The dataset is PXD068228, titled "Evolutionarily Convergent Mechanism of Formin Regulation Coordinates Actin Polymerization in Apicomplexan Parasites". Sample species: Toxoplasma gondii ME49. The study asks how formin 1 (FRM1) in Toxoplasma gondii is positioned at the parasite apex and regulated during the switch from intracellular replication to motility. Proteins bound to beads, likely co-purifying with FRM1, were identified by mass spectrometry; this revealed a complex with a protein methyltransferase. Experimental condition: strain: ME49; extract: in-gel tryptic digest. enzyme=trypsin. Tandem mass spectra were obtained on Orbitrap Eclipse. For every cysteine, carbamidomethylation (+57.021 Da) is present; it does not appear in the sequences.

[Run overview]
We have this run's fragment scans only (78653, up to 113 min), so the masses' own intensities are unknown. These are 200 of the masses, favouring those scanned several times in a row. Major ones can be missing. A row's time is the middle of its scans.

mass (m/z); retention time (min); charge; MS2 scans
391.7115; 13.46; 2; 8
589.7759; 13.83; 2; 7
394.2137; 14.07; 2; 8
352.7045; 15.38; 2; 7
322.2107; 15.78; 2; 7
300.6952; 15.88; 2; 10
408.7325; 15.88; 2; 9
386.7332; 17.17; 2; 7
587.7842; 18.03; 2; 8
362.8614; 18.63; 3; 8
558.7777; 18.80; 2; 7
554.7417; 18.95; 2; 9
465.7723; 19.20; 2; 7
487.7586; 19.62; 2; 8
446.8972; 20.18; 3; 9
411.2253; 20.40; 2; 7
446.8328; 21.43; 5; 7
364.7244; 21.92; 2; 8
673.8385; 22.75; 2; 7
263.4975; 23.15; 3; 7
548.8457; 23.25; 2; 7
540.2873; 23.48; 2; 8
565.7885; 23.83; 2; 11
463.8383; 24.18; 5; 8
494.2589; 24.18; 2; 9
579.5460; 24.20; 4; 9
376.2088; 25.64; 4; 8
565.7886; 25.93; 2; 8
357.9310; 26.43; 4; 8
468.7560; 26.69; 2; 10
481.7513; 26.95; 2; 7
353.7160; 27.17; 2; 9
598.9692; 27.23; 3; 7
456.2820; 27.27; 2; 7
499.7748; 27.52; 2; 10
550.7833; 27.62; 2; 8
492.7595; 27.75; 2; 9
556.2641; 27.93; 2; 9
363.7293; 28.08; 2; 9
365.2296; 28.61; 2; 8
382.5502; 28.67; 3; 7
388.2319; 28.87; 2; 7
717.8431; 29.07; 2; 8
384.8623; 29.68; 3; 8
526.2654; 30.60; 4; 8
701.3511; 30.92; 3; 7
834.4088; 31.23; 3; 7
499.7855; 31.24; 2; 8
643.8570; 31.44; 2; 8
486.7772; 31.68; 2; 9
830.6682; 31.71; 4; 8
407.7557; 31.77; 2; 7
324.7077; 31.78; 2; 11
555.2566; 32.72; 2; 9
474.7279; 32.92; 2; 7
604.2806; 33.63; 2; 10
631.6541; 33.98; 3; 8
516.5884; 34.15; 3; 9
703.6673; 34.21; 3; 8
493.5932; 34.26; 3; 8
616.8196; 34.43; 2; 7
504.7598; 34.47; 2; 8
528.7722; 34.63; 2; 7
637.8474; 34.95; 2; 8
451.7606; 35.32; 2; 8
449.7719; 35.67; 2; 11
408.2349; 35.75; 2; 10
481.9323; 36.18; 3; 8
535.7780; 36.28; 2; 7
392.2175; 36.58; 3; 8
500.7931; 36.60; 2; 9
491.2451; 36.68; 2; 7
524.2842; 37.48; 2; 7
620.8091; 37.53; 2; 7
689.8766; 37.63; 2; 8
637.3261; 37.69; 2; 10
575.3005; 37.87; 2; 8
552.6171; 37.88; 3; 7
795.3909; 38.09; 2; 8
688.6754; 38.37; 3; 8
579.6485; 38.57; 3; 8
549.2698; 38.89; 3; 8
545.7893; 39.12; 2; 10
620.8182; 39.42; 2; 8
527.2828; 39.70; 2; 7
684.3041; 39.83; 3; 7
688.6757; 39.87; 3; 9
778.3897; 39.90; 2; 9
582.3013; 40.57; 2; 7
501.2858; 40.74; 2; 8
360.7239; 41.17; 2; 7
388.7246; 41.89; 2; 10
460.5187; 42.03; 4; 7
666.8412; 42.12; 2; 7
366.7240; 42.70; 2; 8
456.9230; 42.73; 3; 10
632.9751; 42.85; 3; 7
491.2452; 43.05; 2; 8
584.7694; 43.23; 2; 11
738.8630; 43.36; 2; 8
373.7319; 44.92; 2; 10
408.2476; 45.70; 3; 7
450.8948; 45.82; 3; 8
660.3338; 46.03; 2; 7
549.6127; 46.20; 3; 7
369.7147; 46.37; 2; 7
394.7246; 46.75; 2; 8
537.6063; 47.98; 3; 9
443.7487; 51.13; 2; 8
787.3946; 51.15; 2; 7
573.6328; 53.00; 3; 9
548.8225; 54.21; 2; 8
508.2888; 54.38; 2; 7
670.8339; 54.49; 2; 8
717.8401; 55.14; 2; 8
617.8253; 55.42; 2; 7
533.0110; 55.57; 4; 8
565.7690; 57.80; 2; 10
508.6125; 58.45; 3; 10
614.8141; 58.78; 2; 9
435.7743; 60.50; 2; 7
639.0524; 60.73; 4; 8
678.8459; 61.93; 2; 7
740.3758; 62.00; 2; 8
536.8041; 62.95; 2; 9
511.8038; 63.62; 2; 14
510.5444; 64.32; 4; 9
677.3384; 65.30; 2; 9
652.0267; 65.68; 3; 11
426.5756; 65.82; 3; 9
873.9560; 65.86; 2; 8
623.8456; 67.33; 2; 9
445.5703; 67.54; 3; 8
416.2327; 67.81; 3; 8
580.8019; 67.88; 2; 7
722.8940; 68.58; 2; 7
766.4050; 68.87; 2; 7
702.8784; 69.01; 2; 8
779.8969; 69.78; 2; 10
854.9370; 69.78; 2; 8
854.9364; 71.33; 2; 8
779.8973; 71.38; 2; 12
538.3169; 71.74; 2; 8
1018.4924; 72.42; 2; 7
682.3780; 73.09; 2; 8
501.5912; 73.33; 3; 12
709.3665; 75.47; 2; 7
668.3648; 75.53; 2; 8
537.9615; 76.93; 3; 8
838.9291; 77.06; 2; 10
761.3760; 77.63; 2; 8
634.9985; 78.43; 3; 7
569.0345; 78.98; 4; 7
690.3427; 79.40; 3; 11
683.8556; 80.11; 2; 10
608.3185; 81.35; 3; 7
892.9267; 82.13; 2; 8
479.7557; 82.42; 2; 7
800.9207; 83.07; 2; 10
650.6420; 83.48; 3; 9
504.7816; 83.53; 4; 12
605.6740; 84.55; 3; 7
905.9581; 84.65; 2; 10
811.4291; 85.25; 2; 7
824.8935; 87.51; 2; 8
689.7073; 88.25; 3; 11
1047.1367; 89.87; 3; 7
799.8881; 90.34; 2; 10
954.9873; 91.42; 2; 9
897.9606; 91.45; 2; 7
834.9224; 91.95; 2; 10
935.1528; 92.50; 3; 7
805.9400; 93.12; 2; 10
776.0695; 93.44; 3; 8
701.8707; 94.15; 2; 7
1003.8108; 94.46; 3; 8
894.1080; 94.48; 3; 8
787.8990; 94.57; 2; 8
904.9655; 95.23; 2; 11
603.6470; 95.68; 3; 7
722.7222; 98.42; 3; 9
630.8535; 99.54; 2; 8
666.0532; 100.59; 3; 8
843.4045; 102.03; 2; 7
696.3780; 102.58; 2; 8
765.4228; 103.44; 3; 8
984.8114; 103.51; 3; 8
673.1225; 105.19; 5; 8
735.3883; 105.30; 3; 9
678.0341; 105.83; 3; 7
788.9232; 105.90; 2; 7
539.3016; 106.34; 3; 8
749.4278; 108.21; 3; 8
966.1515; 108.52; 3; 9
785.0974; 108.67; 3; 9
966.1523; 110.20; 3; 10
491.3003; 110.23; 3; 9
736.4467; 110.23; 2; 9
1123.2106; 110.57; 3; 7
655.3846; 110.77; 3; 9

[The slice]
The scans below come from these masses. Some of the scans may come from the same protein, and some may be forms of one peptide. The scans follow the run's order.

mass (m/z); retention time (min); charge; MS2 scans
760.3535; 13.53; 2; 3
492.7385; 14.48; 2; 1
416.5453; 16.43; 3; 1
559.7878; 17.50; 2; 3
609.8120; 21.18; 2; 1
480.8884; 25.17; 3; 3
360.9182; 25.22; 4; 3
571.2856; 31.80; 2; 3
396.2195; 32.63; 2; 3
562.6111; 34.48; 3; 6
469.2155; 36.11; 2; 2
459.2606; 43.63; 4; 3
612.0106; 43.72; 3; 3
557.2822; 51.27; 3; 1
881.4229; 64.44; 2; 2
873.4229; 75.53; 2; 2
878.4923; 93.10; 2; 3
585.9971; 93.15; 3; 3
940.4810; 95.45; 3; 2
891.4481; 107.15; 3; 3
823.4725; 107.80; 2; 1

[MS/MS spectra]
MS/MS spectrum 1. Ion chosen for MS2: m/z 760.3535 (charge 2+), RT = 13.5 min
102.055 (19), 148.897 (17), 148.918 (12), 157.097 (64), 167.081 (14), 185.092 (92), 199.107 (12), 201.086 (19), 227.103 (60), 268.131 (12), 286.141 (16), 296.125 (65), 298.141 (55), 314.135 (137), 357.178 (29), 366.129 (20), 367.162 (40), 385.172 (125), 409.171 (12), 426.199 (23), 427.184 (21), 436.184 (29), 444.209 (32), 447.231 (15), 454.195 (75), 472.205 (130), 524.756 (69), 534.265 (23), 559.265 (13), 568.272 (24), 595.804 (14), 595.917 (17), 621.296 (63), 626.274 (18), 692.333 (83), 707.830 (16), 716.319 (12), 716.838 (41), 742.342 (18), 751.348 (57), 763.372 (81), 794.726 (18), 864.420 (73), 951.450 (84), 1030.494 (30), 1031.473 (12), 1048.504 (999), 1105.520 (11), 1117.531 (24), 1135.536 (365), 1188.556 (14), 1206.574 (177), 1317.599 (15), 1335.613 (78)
Interpretation: SPEASPSTAASSGGASR [99%]
From: Inosine-5'-monophosphate dehydrogenase (Q4VRV8)
Ion assignments: 102.055: immonium E, 157.097: a2, 167.081: b2-H2O, 185.092: b2, 199.107: int. PE-CO, 201.086: int. EA, 227.103: int. PE, 286.141: a3, 296.125: b3-H2O, 298.141: int. PEA, 314.135: b3, 357.178: a4, 367.162: b4-H2O, 385.172: b4, 444.209: a5, 447.231: y5, 454.195: b5-H2O, 472.205: b5, 524.756: y12 2+, 534.265: y6, 559.265: y13-H2O 2+, 568.272: y13 2+, 621.296: y7, 692.333: y8, 707.830: y16-H2O 2+, 716.838: y16 2+, 751.348: p-H2O 2+, 763.372: y9, 864.420: y10, 951.450: y11, 1030.494: y12-H2O, 1031.473: y12-NH3, 1048.504: y12, 1117.531: y13-H2O, 1135.536: y13, 1188.556: y14-H2O, 1206.574: y14, 1317.599: y15-H2O, 1335.613: y15

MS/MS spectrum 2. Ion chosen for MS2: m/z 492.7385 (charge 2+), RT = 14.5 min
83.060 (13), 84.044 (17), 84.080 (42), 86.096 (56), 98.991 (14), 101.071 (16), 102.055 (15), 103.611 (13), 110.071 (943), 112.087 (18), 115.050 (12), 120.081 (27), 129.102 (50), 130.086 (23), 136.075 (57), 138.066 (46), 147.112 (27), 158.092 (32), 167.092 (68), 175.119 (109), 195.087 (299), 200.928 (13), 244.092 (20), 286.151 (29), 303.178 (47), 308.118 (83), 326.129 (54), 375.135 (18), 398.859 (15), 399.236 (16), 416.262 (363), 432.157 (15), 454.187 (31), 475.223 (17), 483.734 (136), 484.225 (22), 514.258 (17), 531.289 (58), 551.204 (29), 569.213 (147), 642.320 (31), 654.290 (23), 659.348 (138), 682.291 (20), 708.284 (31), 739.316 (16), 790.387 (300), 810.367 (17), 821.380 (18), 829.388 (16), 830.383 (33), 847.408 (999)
Interpretation: HGMQDIGAR [99%]
From: Inosine-5'-monophosphate dehydrogenase (Q4VRV8)
Ion assignments: 84.044: immonium Q-NH3, 86.096: immonium L/I, 101.071: immonium Q, 110.071: immonium H, 112.087: immonium R-NH3, 158.092: y1-NH3, 167.092: a2, 175.119: y1, 195.087: b2, 244.092: int. QD, 286.151: y3-NH3, 303.178: y3, 308.118: b3-H2O, 326.129: b3, 375.135: int. MQD, 399.236: y4-NH3, 416.262: y4, 432.157: int. GMQD, 454.187: b4, 483.734: p-H2O 2+, 484.225: p-NH3 2+, 514.258: y5-NH3, 531.289: y5, 551.204: b5-H2O, 569.213: b5, 642.320: y6-NH3, 659.348: y6, 739.316: b7, 790.387: y7, 830.383: y8-NH3, 847.408: y8

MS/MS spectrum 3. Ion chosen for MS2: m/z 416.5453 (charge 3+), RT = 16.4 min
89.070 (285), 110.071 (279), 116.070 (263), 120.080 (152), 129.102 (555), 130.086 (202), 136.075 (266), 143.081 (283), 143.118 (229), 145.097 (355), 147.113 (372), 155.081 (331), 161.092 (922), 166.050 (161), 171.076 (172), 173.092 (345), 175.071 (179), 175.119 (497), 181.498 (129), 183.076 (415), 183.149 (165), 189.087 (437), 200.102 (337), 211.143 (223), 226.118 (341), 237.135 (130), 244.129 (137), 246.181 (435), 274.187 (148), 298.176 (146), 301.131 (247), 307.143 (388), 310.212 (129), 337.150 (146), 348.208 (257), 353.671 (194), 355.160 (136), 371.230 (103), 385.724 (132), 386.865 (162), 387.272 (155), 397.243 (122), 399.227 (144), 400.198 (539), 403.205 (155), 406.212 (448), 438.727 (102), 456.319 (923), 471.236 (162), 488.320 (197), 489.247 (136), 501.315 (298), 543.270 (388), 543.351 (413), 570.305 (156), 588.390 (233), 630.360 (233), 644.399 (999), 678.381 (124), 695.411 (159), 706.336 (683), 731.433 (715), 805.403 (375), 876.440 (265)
Interpretation: AQATAVYHVCK [99%]
From: Inosine-5'-monophosphate dehydrogenase (Q4VRV8)
Ion assignments: 110.071: immonium H, 129.102: y1-H2O, 130.086: y1-NH3, 136.075: immonium Y, 147.113: y1, 183.076: b2-NH3, 200.102: b2, 226.118: int. ATA-H2O, 244.129: int. ATA, 307.143: y2, 353.671: y5 2+, 355.160: b4-NH3, 400.198: int. VYH, 403.205: y6 2+, 406.212: y3, 438.727: y7 2+, 471.236: int. AVYH, 489.247: y8 2+, 543.270: y4, 706.336: y5, 805.403: y6, 876.440: y7

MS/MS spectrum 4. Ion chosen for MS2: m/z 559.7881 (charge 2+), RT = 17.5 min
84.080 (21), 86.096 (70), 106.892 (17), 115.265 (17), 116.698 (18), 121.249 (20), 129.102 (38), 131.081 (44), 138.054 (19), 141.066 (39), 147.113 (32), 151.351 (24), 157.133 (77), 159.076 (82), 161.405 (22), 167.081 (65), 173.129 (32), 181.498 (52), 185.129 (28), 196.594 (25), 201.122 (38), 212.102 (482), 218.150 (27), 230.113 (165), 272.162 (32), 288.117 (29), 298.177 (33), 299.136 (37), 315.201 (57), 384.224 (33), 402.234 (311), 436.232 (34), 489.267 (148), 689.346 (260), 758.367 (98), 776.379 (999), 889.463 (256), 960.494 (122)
Interpretation: ASALSEASPSAK [99%]
From: Inosine-5'-monophosphate dehydrogenase (Q4VRV8)
Ion assignments: 84.080: immonium K-NH3, 86.096: immonium L/I, 129.102: y1-H2O, 131.081: a2, 141.066: b2-H2O, 147.113: y1, 157.133: int. AL-CO, 159.076: b2, 185.129: int. AL, 201.122: y2-NH3, 212.102: b3-H2O, 218.150: y2, 230.113: b3, 272.162: int. SAL, 288.117: int. SEA, 384.224: y4-H2O, 402.234: y4, 436.232: y9-H2O 2+, 489.267: y5, 689.346: y7, 758.367: y8-H2O, 776.379: y8, 889.463: y9, 960.494: y10

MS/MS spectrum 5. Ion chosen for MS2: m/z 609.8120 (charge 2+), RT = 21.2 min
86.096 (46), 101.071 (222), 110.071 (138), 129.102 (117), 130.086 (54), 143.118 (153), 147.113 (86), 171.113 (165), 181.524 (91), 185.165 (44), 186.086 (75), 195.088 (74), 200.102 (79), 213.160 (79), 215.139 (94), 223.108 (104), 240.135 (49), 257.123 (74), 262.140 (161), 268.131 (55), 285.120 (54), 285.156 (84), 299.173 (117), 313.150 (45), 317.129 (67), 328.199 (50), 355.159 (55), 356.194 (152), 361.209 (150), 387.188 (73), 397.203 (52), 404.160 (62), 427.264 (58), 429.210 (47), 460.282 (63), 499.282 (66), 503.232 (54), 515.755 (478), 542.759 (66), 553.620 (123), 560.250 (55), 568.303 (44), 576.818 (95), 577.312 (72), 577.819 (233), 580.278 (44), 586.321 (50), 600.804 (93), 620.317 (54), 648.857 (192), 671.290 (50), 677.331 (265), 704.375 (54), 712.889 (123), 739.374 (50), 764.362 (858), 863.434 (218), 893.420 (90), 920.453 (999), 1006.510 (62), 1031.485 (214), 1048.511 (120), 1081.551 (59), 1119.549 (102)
Interpretation: VAQGVSGCVVDK [99%]
From: Inosine-5'-monophosphate dehydrogenase (Q4VRV8)
Ion assignments: 101.071: immonium Q, 129.102: y1-H2O, 130.086: y1-NH3, 143.118: a2, 147.113: y1, 171.113: b2, 186.086: int. QG, 200.102: int. AQ, 257.123: int. AQG, 262.140: y2, 285.156: int. QGV, 299.173: b3, 317.129: int. GCV, 328.199: a4, 356.194: b4, 361.209: y3, 404.160: int. VSGC, 460.282: y4, 515.755: y10-H2O 2+, 600.804: p-H2O 2+, 677.331: y6, 764.362: y7, 863.434: y8, 920.453: y9, 1031.485: y10-NH3, 1048.511: y10, 1119.549: y11

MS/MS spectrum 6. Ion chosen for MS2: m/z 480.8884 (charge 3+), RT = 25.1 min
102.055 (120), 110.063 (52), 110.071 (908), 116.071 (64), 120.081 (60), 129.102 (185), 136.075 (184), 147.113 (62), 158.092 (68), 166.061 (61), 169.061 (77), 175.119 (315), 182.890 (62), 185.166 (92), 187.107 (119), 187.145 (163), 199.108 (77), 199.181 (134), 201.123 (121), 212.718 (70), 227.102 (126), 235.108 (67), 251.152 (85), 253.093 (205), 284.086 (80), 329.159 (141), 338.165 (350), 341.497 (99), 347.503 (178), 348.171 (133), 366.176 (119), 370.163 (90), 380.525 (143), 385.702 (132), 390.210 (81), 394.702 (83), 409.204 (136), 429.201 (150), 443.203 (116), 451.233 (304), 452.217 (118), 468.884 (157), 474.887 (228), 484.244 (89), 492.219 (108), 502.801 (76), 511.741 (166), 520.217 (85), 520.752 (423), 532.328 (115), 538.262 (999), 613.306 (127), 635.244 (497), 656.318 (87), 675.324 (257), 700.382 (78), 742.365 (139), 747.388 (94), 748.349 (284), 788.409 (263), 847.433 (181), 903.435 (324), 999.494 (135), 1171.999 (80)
Interpretation: EGDVHDLHSFER [99%]
From: Inosine-5'-monophosphate dehydrogenase (Q4VRV8)
Ion assignments: 102.055: a1, 110.071: immonium H, 120.081: immonium F, 158.092: y1-NH3, 169.061: b2-H2O, 175.119: y1, 235.108: int. SF, 251.152: int. LH, 253.093: int. HD, 284.086: b3-H2O, 329.159: y5-H2O 2+, 338.165: y5 2+, 366.176: int. HDL, 380.525: y9 3+, 385.702: y6-H2O 2+, 394.702: y6 2+, 443.203: b8-H2O 2+, 451.233: y3, 452.217: y7 2+, 474.887: p-H2O 3+, 511.741: y8-H2O 2+, 520.217: b5-H2O, 520.752: y8 2+, 538.262: y4, 635.244: b6-H2O, 656.318: y11 2+, 675.324: y5, 788.409: y6, 903.435: y7

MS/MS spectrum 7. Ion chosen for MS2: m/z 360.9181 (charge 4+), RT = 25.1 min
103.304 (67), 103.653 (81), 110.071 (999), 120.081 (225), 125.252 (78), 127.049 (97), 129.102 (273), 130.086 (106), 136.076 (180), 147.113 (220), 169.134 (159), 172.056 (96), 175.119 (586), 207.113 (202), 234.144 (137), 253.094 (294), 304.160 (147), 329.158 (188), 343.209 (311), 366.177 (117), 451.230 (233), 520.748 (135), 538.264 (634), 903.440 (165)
The same neutral mass as scan 6, at another charge and at about the same time. Shared peaks include that scan's y1, y3, y4, y7 and y8 2+.
Interpretation: EGDVHDLHSFER [99%]
From: Inosine-5'-monophosphate dehydrogenase (Q4VRV8)
Ion assignments: 110.071: immonium H, 120.081: immonium F, 175.119: y1, 253.094: int. HD, 304.160: y2, 329.158: y5-H2O 2+, 366.177: int. HDL, 451.230: y3, 520.748: y8 2+, 538.264: y4, 903.440: y7

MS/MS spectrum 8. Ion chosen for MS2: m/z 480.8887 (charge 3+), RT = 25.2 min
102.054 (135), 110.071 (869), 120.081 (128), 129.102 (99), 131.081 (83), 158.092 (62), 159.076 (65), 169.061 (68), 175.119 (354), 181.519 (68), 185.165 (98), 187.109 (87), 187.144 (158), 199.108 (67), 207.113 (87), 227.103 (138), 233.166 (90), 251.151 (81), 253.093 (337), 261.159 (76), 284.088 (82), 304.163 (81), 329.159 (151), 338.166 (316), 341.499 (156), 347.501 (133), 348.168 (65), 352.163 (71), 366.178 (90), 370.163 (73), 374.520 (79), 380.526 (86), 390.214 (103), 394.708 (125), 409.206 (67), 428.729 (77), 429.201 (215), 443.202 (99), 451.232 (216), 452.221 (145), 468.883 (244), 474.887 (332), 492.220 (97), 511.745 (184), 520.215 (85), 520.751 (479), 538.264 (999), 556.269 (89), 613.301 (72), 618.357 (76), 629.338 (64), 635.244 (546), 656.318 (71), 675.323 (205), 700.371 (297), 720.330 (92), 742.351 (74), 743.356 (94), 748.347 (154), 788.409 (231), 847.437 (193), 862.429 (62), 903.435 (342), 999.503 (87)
The same precursor as scan 6 and at about the same time. Shared peaks include that scan's y5, y5 2+, y6, y6 2+, y7, y7 2+, y8 2+ and y9 3+.
Interpretation: EGDVHDLHSFER [99%]
From: Inosine-5'-monophosphate dehydrogenase (Q4VRV8)
Ion assignments: 102.054: a1, 110.071: immonium H, 120.081: immonium F, 158.092: y1-NH3, 159.076: a2, 169.061: b2-H2O, 175.119: y1, 251.151: int. LH, 253.093: int. HD, 284.088: b3-H2O, 304.163: y2, 329.159: y5-H2O 2+, 338.166: y5 2+, 352.163: int. DVH, 366.178: int. HDL, 380.526: y9 3+, 394.708: y6 2+, 443.202: b8-H2O 2+, 451.232: y3, 452.221: y7 2+, 474.887: p-H2O 3+, 511.745: y8-H2O 2+, 520.215: b5-H2O, 520.751: y8 2+, 538.264: y4, 635.244: b6-H2O, 675.323: y5, 788.409: y6, 903.435: y7

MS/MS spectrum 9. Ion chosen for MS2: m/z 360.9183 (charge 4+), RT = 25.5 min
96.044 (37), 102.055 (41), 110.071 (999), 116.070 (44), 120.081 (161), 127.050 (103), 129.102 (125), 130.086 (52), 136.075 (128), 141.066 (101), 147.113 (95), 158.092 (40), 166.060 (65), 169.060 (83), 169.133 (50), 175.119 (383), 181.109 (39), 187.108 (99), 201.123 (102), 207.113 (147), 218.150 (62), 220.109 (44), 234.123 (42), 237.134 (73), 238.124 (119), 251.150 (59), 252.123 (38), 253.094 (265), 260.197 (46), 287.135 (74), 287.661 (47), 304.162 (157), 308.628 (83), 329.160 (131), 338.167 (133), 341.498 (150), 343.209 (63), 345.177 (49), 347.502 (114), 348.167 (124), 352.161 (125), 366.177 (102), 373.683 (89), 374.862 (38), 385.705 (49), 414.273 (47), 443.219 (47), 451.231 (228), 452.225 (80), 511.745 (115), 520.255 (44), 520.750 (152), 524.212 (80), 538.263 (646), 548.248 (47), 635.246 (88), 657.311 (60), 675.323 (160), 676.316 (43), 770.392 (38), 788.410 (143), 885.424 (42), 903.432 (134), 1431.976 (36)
Same neutral mass as scan 8, at another charge and at about the same time. Shared peaks include scan 8's y3, y4, y5, y5 2+, y6, y7, y7 2+ and y8 2+.
Interpretation: EGDVHDLHSFER [99%]
From: Inosine-5'-monophosphate dehydrogenase (Q4VRV8)
Ion assignments: 102.055: a1, 110.071: immonium H, 120.081: immonium F, 158.092: y1-NH3, 169.060: b2-H2O, 175.119: y1, 237.134: int. VH, 251.150: int. LH, 253.094: int. HD, 287.135: y2-NH3, 304.162: y2, 329.160: y5-H2O 2+, 338.167: y5 2+, 347.502: y8 3+, 352.161: int. DVH, 366.177: int. HDL, 385.705: y6-H2O 2+, 443.219: y7-H2O 2+, 451.231: y3, 452.225: y7 2+, 511.745: y8-H2O 2+, 520.255: y4-H2O, 520.750: y8 2+, 538.263: y4, 635.246: b6-H2O, 657.311: y5-H2O, 675.323: y5, 770.392: y6-H2O, 788.410: y6, 885.424: y7-H2O, 903.432: y7

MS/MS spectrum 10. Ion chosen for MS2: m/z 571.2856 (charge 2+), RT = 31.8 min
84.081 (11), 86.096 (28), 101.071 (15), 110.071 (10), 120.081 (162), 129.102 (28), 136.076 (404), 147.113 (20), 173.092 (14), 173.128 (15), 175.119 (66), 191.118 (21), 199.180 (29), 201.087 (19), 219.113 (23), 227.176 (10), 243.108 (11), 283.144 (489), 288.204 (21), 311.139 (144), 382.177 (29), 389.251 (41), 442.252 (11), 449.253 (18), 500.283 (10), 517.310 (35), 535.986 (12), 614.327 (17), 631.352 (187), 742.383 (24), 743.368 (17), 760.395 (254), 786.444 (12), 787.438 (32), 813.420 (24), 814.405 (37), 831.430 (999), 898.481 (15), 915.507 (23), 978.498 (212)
Interpretation: YFAENQTIR [99%]
From: Inosine-5'-monophosphate dehydrogenase (Q4VRV8)
Ion assignments: 86.096: immonium L/I, 101.071: immonium Q, 120.081: immonium F, 136.076: immonium Y, 173.092: int. AE-CO, 175.119: y1, 191.118: int. FA-CO, 201.087: int. AE, 219.113: int. FA, 243.108: int. NQ, 283.144: a2, 288.204: y2, 311.139: b2, 382.177: b3, 389.251: y3, 500.283: y4-NH3, 517.310: y4, 614.327: y5-NH3, 631.352: y5, 742.383: y6-H2O, 743.368: y6-NH3, 760.395: y6, 813.420: y7-H2O, 814.405: y7-NH3, 831.430: y7, 978.498: y8

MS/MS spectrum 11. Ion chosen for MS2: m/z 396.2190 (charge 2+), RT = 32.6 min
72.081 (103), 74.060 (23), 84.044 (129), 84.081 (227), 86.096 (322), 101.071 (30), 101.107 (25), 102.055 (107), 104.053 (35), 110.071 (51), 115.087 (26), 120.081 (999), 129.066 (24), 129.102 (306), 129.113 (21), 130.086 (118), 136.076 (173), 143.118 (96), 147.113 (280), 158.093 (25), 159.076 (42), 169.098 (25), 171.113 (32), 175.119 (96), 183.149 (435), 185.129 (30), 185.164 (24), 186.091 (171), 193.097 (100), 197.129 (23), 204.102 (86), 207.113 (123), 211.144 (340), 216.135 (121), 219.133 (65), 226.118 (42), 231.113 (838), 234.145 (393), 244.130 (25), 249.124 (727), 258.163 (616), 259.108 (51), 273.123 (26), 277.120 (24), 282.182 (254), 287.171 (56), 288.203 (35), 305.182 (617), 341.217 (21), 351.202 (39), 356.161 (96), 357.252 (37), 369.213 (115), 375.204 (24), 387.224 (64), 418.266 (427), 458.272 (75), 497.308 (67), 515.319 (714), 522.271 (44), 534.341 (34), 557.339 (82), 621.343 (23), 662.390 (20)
Interpretation: EFPLASK [99%]
From: Inosine-5'-monophosphate dehydrogenase (Q4VRV8)
Ion assignments: 84.044: immonium E-H2O, 84.081: immonium K-NH3, 86.096: immonium L/I, 101.107: immonium K, 102.055: a1, 120.081: immonium F, 129.102: y1-H2O, 130.086: y1-NH3, 147.113: y1, 159.076: int. AS, 183.149: int. PL-CO, 185.129: int. LA, 211.144: int. PL, 216.135: y2-H2O, 234.145: y2, 249.124: a2, 258.163: y5 2+, 259.108: b2-H2O, 277.120: b2, 282.182: int. PLA, 287.171: y3-H2O, 305.182: y3, 356.161: b3-H2O, 369.213: int. PLAS, 418.266: y4, 497.308: y5-H2O, 515.319: y5, 662.390: y6

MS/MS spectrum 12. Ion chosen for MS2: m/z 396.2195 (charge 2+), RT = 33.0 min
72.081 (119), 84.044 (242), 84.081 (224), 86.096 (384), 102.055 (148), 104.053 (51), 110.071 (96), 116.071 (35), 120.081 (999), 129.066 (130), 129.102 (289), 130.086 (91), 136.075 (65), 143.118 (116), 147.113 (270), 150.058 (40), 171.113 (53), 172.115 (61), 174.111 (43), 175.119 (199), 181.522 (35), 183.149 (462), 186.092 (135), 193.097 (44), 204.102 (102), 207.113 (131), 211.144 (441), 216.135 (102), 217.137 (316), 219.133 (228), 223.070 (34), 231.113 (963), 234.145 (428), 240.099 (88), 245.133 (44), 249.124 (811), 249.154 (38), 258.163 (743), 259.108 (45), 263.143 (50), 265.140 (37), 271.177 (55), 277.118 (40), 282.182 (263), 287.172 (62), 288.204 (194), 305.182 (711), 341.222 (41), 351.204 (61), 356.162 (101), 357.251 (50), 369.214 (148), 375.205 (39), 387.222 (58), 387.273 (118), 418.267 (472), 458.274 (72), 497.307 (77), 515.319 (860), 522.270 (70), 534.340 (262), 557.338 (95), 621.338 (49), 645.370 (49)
Same precursor as scan 11 and at about the same time. Shared peaks include scan 11's b2, y1, y2, y3, y4, y5 and y5 2+.
Interpretation: EFPLASK [99%]
From: Inosine-5'-monophosphate dehydrogenase (Q4VRV8)
Ion assignments: 84.044: immonium E-H2O, 84.081: immonium K-NH3, 86.096: immonium L/I, 102.055: a1, 120.081: immonium F, 129.102: y1-H2O, 130.086: y1-NH3, 147.113: y1, 183.149: int. PL-CO, 211.144: int. PL, 216.135: y2-H2O, 234.145: y2, 249.124: a2, 258.163: y5 2+, 259.108: b2-H2O, 277.118: b2, 282.182: int. PLA, 287.172: y3-H2O, 305.182: y3, 356.162: b3-H2O, 369.214: int. PLAS, 418.267: y4, 497.307: y5-H2O, 515.319: y5

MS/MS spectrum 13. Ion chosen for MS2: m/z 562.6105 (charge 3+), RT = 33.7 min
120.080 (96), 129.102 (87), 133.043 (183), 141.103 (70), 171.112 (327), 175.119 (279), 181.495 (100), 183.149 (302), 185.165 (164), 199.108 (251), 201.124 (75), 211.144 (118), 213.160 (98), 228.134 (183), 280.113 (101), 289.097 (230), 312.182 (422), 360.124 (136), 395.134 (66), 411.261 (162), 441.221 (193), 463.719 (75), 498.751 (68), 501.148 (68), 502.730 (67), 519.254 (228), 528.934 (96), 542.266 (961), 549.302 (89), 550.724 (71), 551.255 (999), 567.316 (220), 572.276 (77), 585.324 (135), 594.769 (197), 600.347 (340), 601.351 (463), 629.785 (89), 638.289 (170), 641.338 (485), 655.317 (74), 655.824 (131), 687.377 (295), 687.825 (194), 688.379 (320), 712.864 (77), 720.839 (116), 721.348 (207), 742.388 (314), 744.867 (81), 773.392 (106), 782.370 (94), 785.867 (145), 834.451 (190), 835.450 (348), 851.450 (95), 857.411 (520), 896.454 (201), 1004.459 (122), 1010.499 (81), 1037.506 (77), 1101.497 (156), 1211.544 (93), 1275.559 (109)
Interpretation: TPIVSSPM(ox)DTVTEHR [99%]
From: Inosine-5'-monophosphate dehydrogenase (Q4VRV8)
Ion assignments: 171.112: a2, 175.119: y1, 183.149: int. PI-CO, 185.165: int. IV-CO, 199.108: b2, 201.124: int. TV, 211.144: int. PI, 213.160: int. IV, 312.182: y2, 360.124: int. PM(ox)D, 411.261: b4, 441.221: y3, 502.730: y8 2+, 519.254: y9-CH4SO 2+, 542.266: y4, 551.255: y9 2+, 567.316: b6-H2O, 585.324: b6, 594.769: y10 2+, 629.785: y11-NH3 2+, 638.289: y11 2+, 641.338: y5, 655.824: y12-CH4SO 2+, 687.825: y12 2+, 742.388: y6, 857.411: y7, 1004.459: y8, 1037.506: y9-CH4SO, 1101.497: y9, 1275.559: y11
Probably co-isolated: GACFSPAGVTR, 2+, precursor 561.77. Ions: 289.097: b3, 600.347: y6, 687.377: y7, 834.451: y8

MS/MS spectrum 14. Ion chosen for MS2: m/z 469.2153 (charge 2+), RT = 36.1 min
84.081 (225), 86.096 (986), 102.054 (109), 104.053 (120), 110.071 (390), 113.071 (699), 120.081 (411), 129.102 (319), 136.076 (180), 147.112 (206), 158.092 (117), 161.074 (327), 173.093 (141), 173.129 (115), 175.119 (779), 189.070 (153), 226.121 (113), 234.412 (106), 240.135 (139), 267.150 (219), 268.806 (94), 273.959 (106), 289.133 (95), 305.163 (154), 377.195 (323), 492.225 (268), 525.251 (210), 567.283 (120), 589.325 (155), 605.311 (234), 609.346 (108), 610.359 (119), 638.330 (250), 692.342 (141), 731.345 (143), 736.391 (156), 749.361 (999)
Interpretation: GMGSLDAMR [99%]
From: Inosine-5'-monophosphate dehydrogenase (Q4VRV8)
Ion assignments: 86.096: immonium L/I, 104.053: immonium M, 158.092: y1-NH3, 161.074: a2, 175.119: y1, 189.070: b2, 289.133: y2-NH3, 377.195: y3, 492.225: y4, 605.311: y5, 692.342: y6, 731.345: y7-H2O, 749.361: y7

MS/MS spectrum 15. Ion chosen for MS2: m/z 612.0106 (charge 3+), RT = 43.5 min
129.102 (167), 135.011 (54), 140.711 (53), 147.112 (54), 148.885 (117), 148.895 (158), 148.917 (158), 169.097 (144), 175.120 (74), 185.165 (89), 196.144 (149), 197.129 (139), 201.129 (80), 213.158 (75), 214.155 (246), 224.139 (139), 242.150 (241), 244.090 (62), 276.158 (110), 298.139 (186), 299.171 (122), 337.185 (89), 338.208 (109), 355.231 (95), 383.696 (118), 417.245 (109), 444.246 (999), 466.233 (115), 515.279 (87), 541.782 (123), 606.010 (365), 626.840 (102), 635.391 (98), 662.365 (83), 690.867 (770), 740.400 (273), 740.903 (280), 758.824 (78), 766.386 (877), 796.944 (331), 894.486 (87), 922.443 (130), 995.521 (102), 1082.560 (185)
Interpretation: QLLVGAAVSTKPHDIER [99%]
From: Inosine-5'-monophosphate dehydrogenase (Q4VRV8)
Ion assignments: 175.120: y1, 185.165: int. LV-CO, 213.158: int. LV, 214.155: a2, 224.139: b2-H2O, 242.150: b2, 299.171: int. VGAA, 338.208: b3-NH3, 355.231: b3, 383.696: y6 2+, 417.245: y3, 541.782: y9 2+, 606.010: p-H2O 3+, 626.840: y11 2+, 635.391: b7-H2O, 662.365: y12 2+, 690.867: y13 2+, 740.400: y14 2+, 740.903: y14 2+ M+1, 766.386: y6, 796.944: y15 2+, 894.486: y7, 995.521: y8, 1082.560: y9

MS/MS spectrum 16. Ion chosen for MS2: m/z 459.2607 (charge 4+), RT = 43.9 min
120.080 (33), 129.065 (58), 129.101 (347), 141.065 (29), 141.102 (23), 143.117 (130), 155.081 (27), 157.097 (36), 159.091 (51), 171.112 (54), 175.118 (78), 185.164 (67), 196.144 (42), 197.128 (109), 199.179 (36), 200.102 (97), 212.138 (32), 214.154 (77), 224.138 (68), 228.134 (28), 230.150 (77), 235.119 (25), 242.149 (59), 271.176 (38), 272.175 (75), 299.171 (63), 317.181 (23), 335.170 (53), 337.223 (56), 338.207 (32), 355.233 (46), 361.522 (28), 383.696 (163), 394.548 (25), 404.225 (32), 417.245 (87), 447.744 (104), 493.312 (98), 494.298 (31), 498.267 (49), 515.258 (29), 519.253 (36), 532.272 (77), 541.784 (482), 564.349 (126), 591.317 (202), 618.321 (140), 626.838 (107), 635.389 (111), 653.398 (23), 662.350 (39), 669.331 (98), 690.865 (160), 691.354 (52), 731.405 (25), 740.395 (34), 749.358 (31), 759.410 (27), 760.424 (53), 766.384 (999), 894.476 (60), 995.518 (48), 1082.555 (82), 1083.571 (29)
Same neutral mass as scan 15, at another charge and at about the same time. The peaks in common include scan 15's y7, y8, y9, y9 2+, y11 2+, y12 2+, y13 2+ and y14 2+.
Interpretation: QLLVGAAVSTKPHDIER [99%]
From: Inosine-5'-monophosphate dehydrogenase (Q4VRV8)
Ion assignments: 129.065: int. GA, 129.101: int. VG-CO, 143.117: int. AV-CO, 157.097: int. VG, 171.112: int. AV, 175.118: y1, 200.102: int. GAA, 212.138: int. TK-H2O, 214.154: a2, 224.138: b2-H2O, 228.134: int. VGA, 230.150: int. TK, 235.119: int. PH, 242.149: b2, 299.171: int. VGAA, 317.181: int. STK, 335.170: y5 2+, 337.223: b3-H2O, 338.207: b3-NH3, 355.233: b3, 361.522: y9 3+, 383.696: y6 2+, 394.548: y10 3+, 417.245: y3, 447.744: y7 2+, 493.312: b5-H2O, 494.298: b5-NH3, 498.267: y8 2+, 532.272: y4, 541.784: y9 2+, 564.349: b6-H2O, 591.317: y10 2+, 618.321: y11-NH3 2+, 626.838: y11 2+, 635.389: b7-H2O, 653.398: b7, 662.350: y12 2+, 669.331: y5, 690.865: y13 2+, 740.395: y14 2+, 749.358: y6-NH3, 766.384: y6, 894.476: y7, 995.518: y8, 1082.555: y9

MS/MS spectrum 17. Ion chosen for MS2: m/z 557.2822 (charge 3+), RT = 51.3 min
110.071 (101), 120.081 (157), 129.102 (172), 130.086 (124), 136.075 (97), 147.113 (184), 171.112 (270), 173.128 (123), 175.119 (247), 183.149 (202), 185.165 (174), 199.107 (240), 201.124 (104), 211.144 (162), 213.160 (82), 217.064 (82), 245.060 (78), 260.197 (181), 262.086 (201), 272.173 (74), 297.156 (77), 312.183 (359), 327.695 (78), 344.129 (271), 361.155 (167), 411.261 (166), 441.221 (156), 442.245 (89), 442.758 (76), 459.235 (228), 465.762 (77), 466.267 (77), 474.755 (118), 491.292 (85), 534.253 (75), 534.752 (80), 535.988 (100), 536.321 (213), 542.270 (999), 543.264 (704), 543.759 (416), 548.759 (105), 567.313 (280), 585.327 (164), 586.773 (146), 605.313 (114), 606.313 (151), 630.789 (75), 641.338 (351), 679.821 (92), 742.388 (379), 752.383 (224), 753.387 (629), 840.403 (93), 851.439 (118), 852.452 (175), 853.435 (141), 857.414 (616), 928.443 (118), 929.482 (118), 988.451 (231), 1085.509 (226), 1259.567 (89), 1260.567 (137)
Relative to scan 13, the neutral mass is about 15.98 Da lighter. Recurring here: that scan's b6, y1, y2, y3, y4, y5, y6 and y7. Moved by the same mass, divided by the ion's charge: that scan's y9 to 1085.509, y9 2+ to 543.264, y10 2+ to 586.773, y11 to 1259.567, y12 2+ to 679.821.
Interpretation: TPIVSSPMDTVTEHR [90%]
From: Inosine-5'-monophosphate dehydrogenase (Q4VRV8)
Ion assignments: 110.071: immonium H, 171.112: a2, 173.128: int. TV-CO, 175.119: y1, 183.149: int. PI-CO, 185.165: int. IV-CO, 199.107: b2, 201.124: int. TV, 211.144: int. PI, 213.160: int. IV, 312.183: y2, 344.129: int. PMD, 411.261: b4, 441.221: y3, 534.253: y9-H2O 2+, 534.752: y9-NH3 2+, 542.270: y4, 543.264: y9 2+, 567.313: b6-H2O, 585.327: b6, 586.773: y10 2+, 641.338: y5, 679.821: y12 2+, 742.388: y6, 857.414: y7, 928.443: b9, 988.451: y8, 1085.509: y9, 1259.567: y11, 1260.567: y11 M+1

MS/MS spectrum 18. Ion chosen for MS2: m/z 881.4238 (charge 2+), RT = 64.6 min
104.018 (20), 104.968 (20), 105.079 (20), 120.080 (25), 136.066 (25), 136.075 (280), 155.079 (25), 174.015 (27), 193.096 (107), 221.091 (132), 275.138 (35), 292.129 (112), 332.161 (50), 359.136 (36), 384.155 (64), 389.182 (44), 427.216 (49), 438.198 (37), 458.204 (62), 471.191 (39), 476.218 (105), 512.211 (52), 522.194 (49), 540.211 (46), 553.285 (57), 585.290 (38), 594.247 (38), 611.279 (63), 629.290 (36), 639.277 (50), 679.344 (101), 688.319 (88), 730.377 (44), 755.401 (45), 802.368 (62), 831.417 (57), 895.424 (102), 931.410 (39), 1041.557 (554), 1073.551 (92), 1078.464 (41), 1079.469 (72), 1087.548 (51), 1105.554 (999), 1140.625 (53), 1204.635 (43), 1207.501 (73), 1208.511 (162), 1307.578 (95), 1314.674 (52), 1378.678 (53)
Interpretation: YGYSSVPITDTGM(ox)LGGK [90%]
From: Inosine-5'-monophosphate dehydrogenase (Q4VRV8)
Ion assignments: 136.075: immonium Y, 193.096: a2, 221.091: b2, 384.155: b3, 389.182: y8-NH3 2+, 427.216: int. PITD, 471.191: b4, 540.211: b5-H2O, 553.285: y11 2+, 585.290: int. PITDTG, 639.277: b6-H2O, 679.344: y7, 730.377: y8-CH4SO, 831.417: y9-CH4SO, 895.424: y9, 1041.557: y11-CH4SO, 1087.548: y11-H2O, 1105.554: y11, 1140.625: y12-CH4SO, 1204.635: y12, 1378.678: y14

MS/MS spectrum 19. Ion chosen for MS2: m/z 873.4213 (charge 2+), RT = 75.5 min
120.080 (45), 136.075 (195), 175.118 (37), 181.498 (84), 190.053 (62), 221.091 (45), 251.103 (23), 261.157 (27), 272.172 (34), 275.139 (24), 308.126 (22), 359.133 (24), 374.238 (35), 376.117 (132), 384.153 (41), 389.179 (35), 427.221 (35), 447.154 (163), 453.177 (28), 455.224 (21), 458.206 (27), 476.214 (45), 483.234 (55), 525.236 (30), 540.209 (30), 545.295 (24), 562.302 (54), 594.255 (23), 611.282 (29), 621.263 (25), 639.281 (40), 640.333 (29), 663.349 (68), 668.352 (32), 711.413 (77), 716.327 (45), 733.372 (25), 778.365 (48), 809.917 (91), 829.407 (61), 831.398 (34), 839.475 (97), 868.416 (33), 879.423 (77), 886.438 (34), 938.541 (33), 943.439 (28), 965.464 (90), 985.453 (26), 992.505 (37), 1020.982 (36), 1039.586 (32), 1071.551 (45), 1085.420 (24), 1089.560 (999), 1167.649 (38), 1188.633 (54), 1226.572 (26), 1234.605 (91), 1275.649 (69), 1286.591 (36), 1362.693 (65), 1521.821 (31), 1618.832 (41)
Relative to scan 18, the neutral mass is about 16.01 Da lighter. Recurring here: that scan's b2 and b3. Shifted by that mass: that scan's y7 to 663.349, y9 to 879.423, y11 to 1089.560, y12 to 1188.633, y14 to 1362.693.
Interpretation: YGYSSVPITDTGMLGGK [99%]
From: Inosine-5'-monophosphate dehydrogenase (Q4VRV8)
Ion assignments: 136.075: immonium Y, 221.091: b2, 251.103: int. YS, 261.157: y3, 308.126: int. GYS, 374.238: y4, 384.153: b3, 427.221: int. PITD, 453.177: b4-H2O, 540.209: b5-H2O, 562.302: y6, 639.281: b6-H2O, 663.349: y7, 778.365: y8, 879.423: y9, 992.505: y10, 1071.551: y11-H2O, 1089.560: y11, 1188.633: y12, 1275.649: y13, 1362.693: y14

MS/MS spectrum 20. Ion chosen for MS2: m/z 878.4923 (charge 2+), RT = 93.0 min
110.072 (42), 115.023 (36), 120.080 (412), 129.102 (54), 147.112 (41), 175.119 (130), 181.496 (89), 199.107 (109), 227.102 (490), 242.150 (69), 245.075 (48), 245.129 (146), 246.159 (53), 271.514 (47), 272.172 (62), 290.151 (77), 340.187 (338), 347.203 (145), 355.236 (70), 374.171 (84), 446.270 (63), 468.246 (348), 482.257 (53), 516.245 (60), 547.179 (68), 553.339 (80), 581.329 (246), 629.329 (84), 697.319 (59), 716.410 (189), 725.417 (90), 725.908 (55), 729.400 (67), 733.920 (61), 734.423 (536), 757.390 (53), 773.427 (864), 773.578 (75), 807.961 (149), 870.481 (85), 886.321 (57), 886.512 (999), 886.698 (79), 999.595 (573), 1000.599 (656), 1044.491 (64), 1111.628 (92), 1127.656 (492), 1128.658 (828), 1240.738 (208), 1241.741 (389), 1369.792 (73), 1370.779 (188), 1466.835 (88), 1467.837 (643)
Interpretation: AAFPELQIIGGNVVTAR [99%]
From: Inosine-5'-monophosphate dehydrogenase (Q4VRV8)
Ion assignments: 120.080: immonium F, 175.119: y1, 199.107: int. PE-CO, 227.102: int. PE, 242.150: int. LQ, 245.129: int. FP, 246.159: y2, 290.151: b3, 340.187: int. PEL, 347.203: y3, 355.236: int. LQI, 374.171: int. FPE, 446.270: y4, 468.246: int. PELQ, 516.245: b5, 581.329: int. PELQI, 629.329: b6, 716.410: y7, 733.920: y14 2+, 757.390: b7, 773.427: y8, 870.481: b8, 886.512: y9, 999.595: y10, 1000.599: y10 M+1, 1127.656: y11, 1240.738: y12, 1369.792: y13, 1466.835: y14

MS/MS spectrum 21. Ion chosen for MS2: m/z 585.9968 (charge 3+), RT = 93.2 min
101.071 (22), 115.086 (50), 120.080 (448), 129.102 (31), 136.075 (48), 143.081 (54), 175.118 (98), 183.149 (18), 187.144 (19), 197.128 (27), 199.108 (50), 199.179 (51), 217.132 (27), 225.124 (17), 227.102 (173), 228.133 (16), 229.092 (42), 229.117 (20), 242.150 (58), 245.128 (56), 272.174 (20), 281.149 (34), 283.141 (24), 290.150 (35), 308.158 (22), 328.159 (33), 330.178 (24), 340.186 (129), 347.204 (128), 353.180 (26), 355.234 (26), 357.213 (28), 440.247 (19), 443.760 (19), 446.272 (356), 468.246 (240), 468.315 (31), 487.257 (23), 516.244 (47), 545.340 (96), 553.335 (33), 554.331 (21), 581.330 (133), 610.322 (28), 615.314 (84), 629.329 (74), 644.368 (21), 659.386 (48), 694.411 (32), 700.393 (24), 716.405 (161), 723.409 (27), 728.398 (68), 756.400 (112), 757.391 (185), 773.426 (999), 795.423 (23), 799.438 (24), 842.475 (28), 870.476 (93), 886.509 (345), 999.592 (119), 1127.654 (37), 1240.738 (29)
The same neutral mass as scan 20, in a different charge state and at about the same time. Shared peaks include scan 20's y3, y4, y7, y8, y9, y10, y11 and y12.
Interpretation: AAFPELQIIGGNVVTAR [99%]
From: Inosine-5'-monophosphate dehydrogenase (Q4VRV8)
Ion assignments: 101.071: immonium Q, 115.086: a2, 120.080: immonium F, 143.081: b2, 175.118: y1, 199.108: int. PE-CO, 217.132: int. FP-CO, 227.102: int. PE, 228.133: int. IGG, 229.092: int. GGN, 242.150: int. LQ, 245.128: int. FP, 290.150: b3, 328.159: int. GGNV, 330.178: y3-NH3, 340.186: int. PEL, 347.204: y3, 355.234: int. LQI, 443.760: y9 2+, 446.272: y4, 468.246: int. PELQ, 468.315: int. LQII, 487.257: int. FPEL, 516.244: b5, 545.340: y5, 581.330: int. PELQI, 629.329: b6, 659.386: y6, 694.411: int. PELQII, 716.405: y7, 756.400: y8-NH3, 757.391: b7, 773.426: y8, 842.475: a8, 870.476: b8, 886.509: y9, 999.592: y10, 1127.654: y11, 1240.738: y12

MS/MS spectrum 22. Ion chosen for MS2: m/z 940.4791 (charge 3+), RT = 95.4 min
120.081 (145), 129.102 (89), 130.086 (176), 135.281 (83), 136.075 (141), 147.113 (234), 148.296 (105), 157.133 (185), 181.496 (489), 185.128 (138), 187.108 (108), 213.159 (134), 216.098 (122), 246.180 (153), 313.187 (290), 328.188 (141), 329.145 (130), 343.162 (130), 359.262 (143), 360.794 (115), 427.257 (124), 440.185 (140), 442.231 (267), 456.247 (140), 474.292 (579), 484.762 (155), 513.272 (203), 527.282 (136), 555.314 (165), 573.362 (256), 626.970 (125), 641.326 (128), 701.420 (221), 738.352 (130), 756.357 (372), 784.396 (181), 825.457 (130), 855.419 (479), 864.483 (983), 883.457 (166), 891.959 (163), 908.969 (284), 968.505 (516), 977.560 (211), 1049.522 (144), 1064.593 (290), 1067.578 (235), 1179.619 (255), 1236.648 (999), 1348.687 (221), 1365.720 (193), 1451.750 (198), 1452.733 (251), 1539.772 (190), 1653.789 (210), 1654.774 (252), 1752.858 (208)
Interpretation: ALQEAGADVLVVDSSQGDSIYQVDLVK [99%]
From: Inosine-5'-monophosphate dehydrogenase (Q4VRV8)
Ion assignments: 129.102: y1-H2O, 130.086: y1-NH3, 136.075: immonium Y, 147.113: y1, 157.133: a2, 185.128: b2, 213.159: int. VL, 216.098: int. SQ, 246.180: y2, 313.187: b3, 328.188: int. DVL, 329.145: int. QEA, 343.162: int. QVD, 359.262: y3, 427.257: int. DVLV, 442.231: b4, 456.247: int. QVDL, 474.292: y4, 513.272: b5, 573.362: y5, 641.326: b7, 701.420: y6, 738.352: b8-H2O, 756.357: b8, 855.419: b9, 864.483: y7, 968.505: b10, 977.560: y8, 1064.593: y9, 1067.578: b11, 1179.619: y10, 1236.648: y11, 1365.720: y26-H2O 2+, 1451.750: y13, 1653.789: y15, 1752.858: y16

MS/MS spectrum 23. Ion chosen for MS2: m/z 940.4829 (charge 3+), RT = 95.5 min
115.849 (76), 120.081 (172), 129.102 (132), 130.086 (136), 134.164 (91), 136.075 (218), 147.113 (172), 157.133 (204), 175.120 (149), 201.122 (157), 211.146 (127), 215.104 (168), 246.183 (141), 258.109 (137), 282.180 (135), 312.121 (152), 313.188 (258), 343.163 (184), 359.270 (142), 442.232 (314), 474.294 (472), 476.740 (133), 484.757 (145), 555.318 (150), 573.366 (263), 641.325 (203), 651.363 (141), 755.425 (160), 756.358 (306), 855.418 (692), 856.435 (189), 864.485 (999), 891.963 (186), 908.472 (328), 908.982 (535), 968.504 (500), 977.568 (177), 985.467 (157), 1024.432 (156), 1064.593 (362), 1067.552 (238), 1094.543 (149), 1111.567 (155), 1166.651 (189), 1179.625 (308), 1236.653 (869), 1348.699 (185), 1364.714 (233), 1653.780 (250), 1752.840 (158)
Same precursor as scan 22 and at about the same time. The peaks in common include scan 22's y5, y7, y8, y9, y10, y11, y15 and y16.
Interpretation: ALQEAGADVLVVDSSQGDSIYQVDLVK [99%]
From: Inosine-5'-monophosphate dehydrogenase (Q4VRV8)
Ion assignments: 129.102: y1-H2O, 130.086: y1-NH3, 136.075: immonium Y, 147.113: y1, 157.133: a2, 201.122: int. SI, 215.104: int. DV, 246.183: y2, 258.109: int. QE, 313.188: b3, 343.163: int. QVD, 359.270: y3, 442.232: b4, 474.294: y4, 573.366: y5, 641.325: b7, 756.358: b8, 855.418: b9, 864.485: y7, 968.504: b10, 977.568: y8, 1064.593: y9, 1166.651: b12, 1179.625: y10, 1236.653: y11, 1364.714: y12, 1653.780: y15, 1752.840: y16

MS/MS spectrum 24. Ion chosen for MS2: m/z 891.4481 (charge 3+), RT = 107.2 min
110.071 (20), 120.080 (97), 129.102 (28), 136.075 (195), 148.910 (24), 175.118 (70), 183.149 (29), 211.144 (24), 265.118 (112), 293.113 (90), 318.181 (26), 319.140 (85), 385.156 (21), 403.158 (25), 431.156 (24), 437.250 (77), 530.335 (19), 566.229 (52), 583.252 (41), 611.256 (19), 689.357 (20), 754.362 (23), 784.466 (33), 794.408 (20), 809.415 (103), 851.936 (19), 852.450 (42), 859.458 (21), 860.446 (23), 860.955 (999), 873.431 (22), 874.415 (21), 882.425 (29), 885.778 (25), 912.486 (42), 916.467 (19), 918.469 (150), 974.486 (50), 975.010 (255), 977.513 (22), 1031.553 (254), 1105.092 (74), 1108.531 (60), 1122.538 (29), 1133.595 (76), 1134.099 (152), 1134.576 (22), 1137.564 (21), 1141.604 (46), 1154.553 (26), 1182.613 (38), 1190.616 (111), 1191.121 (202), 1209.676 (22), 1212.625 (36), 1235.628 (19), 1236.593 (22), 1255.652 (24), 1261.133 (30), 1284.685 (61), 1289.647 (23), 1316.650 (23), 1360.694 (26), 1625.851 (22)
Interpretation: YENGFILDPFVLRPSDSVADVYR [99%]
From: Inosine-5'-monophosphate dehydrogenase (Q4VRV8)
Ion assignments: 120.080: immonium F, 136.075: immonium Y, 175.118: y1, 265.118: a2, 293.113: b2, 318.181: int. GFI, 319.140: int. NGF, 437.250: y3, 689.357: y12 2+, 809.415: y7, 852.450: y15-NH3 2+, 860.955: y15 2+, 885.778: p-NH3 3+, 918.469: y16 2+, 975.010: y17 2+, 1031.553: y18 2+, 1105.092: y19 2+, 1108.531: y10, 1133.595: y20 2+, 1134.099: y20 2+ M+1, 1190.616: y21 2+, 1191.121: y21 2+ M+1, 1360.694: y12-NH3

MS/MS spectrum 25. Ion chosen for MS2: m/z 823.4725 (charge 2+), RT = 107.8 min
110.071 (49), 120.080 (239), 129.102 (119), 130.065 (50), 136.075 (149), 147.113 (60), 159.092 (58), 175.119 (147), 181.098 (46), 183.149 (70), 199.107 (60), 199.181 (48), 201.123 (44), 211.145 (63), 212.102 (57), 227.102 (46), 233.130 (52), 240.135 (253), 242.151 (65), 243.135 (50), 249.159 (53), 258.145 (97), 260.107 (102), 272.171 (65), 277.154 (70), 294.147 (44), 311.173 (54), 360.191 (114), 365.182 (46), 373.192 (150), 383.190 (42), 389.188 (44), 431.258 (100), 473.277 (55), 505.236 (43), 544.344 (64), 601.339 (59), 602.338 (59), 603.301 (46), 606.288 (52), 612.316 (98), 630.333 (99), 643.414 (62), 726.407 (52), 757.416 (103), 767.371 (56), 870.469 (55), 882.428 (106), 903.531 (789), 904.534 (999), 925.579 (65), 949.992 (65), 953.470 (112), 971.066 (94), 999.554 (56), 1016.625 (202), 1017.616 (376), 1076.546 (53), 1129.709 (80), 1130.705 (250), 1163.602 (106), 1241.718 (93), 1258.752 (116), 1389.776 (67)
Interpretation: GTVMQLIPYVIQGVK [99%]
From: Inosine-5'-monophosphate dehydrogenase (Q4VRV8)
Ion assignments: 129.102: y1-H2O, 136.075: immonium Y, 147.113: y1, 240.135: b3-H2O, 258.145: b3, 360.191: int. PYV, 373.192: int. MQL, 389.188: b4, 431.258: y4, 473.277: int. IPYV, 544.344: y5, 601.339: int. PYVIQ, 602.338: a6, 612.316: b6-H2O, 630.333: b6, 643.414: y6, 903.531: y8, 1016.625: y9, 1129.709: y10

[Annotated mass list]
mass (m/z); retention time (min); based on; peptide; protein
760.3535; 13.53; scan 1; SPEASPSTAASSGGASR; Inosine-5'-monophosphate dehydrogenase (Q4VRV8)
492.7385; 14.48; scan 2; HGMQDIGAR; Inosine-5'-monophosphate dehydrogenase (Q4VRV8)
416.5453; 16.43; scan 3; AQATAVYHVCK; Inosine-5'-monophosphate dehydrogenase (Q4VRV8)
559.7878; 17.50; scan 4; ASALSEASPSAK; Inosine-5'-monophosphate dehydrogenase (Q4VRV8)
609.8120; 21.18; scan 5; VAQGVSGCVVDK; Inosine-5'-monophosphate dehydrogenase (Q4VRV8)
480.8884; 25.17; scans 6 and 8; EGDVHDLHSFER; Inosine-5'-monophosphate dehydrogenase (Q4VRV8)
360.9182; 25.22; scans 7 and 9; EGDVHDLHSFER; Inosine-5'-monophosphate dehydrogenase (Q4VRV8)
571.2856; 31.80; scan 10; YFAENQTIR; Inosine-5'-monophosphate dehydrogenase (Q4VRV8)
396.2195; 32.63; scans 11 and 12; EFPLASK; Inosine-5'-monophosphate dehydrogenase (Q4VRV8)
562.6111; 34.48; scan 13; TPIVSSPM(ox)DTVTEHR; Inosine-5'-monophosphate dehydrogenase (Q4VRV8)
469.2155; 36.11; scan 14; GMGSLDAMR; Inosine-5'-monophosphate dehydrogenase (Q4VRV8)
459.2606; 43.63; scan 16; QLLVGAAVSTKPHDIER; Inosine-5'-monophosphate dehydrogenase (Q4VRV8)
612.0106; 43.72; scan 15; QLLVGAAVSTKPHDIER; Inosine-5'-monophosphate dehydrogenase (Q4VRV8)
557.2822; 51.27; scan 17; TPIVSSPMDTVTEHR; Inosine-5'-monophosphate dehydrogenase (Q4VRV8)
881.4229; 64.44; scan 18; YGYSSVPITDTGM(ox)LGGK; Inosine-5'-monophosphate dehydrogenase (Q4VRV8)
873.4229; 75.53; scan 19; YGYSSVPITDTGMLGGK; Inosine-5'-monophosphate dehydrogenase (Q4VRV8)
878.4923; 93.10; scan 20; AAFPELQIIGGNVVTAR; Inosine-5'-monophosphate dehydrogenase (Q4VRV8)
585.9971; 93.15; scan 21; AAFPELQIIGGNVVTAR; Inosine-5'-monophosphate dehydrogenase (Q4VRV8)
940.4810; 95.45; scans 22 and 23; ALQEAGADVLVVDSSQGDSIYQVDLVK; Inosine-5'-monophosphate dehydrogenase (Q4VRV8)
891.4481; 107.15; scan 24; YENGFILDPFVLRPSDSVADVYR; Inosine-5'-monophosphate dehydrogenase (Q4VRV8)
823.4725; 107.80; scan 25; GTVMQLIPYVIQGVK; Inosine-5'-monophosphate dehydrogenase (Q4VRV8)

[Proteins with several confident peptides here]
- Scans 1, 2, 3, 4, 5, 6, 7, 8, 9, 10, 11, 12, 13, 14, 15, 16, 17, 18, 19, 20, 21, 22, 23, 24 and 25: 16 peptides of Inosine-5'-monophosphate dehydrogenase (Q4VRV8). These scans cover residues 51-65, 98-120, 125-141, 216-222, 227-243, 246-272, 276-292, 326-336, 398-406, 422-450, 466-510 and 536-547 of its 551 residues.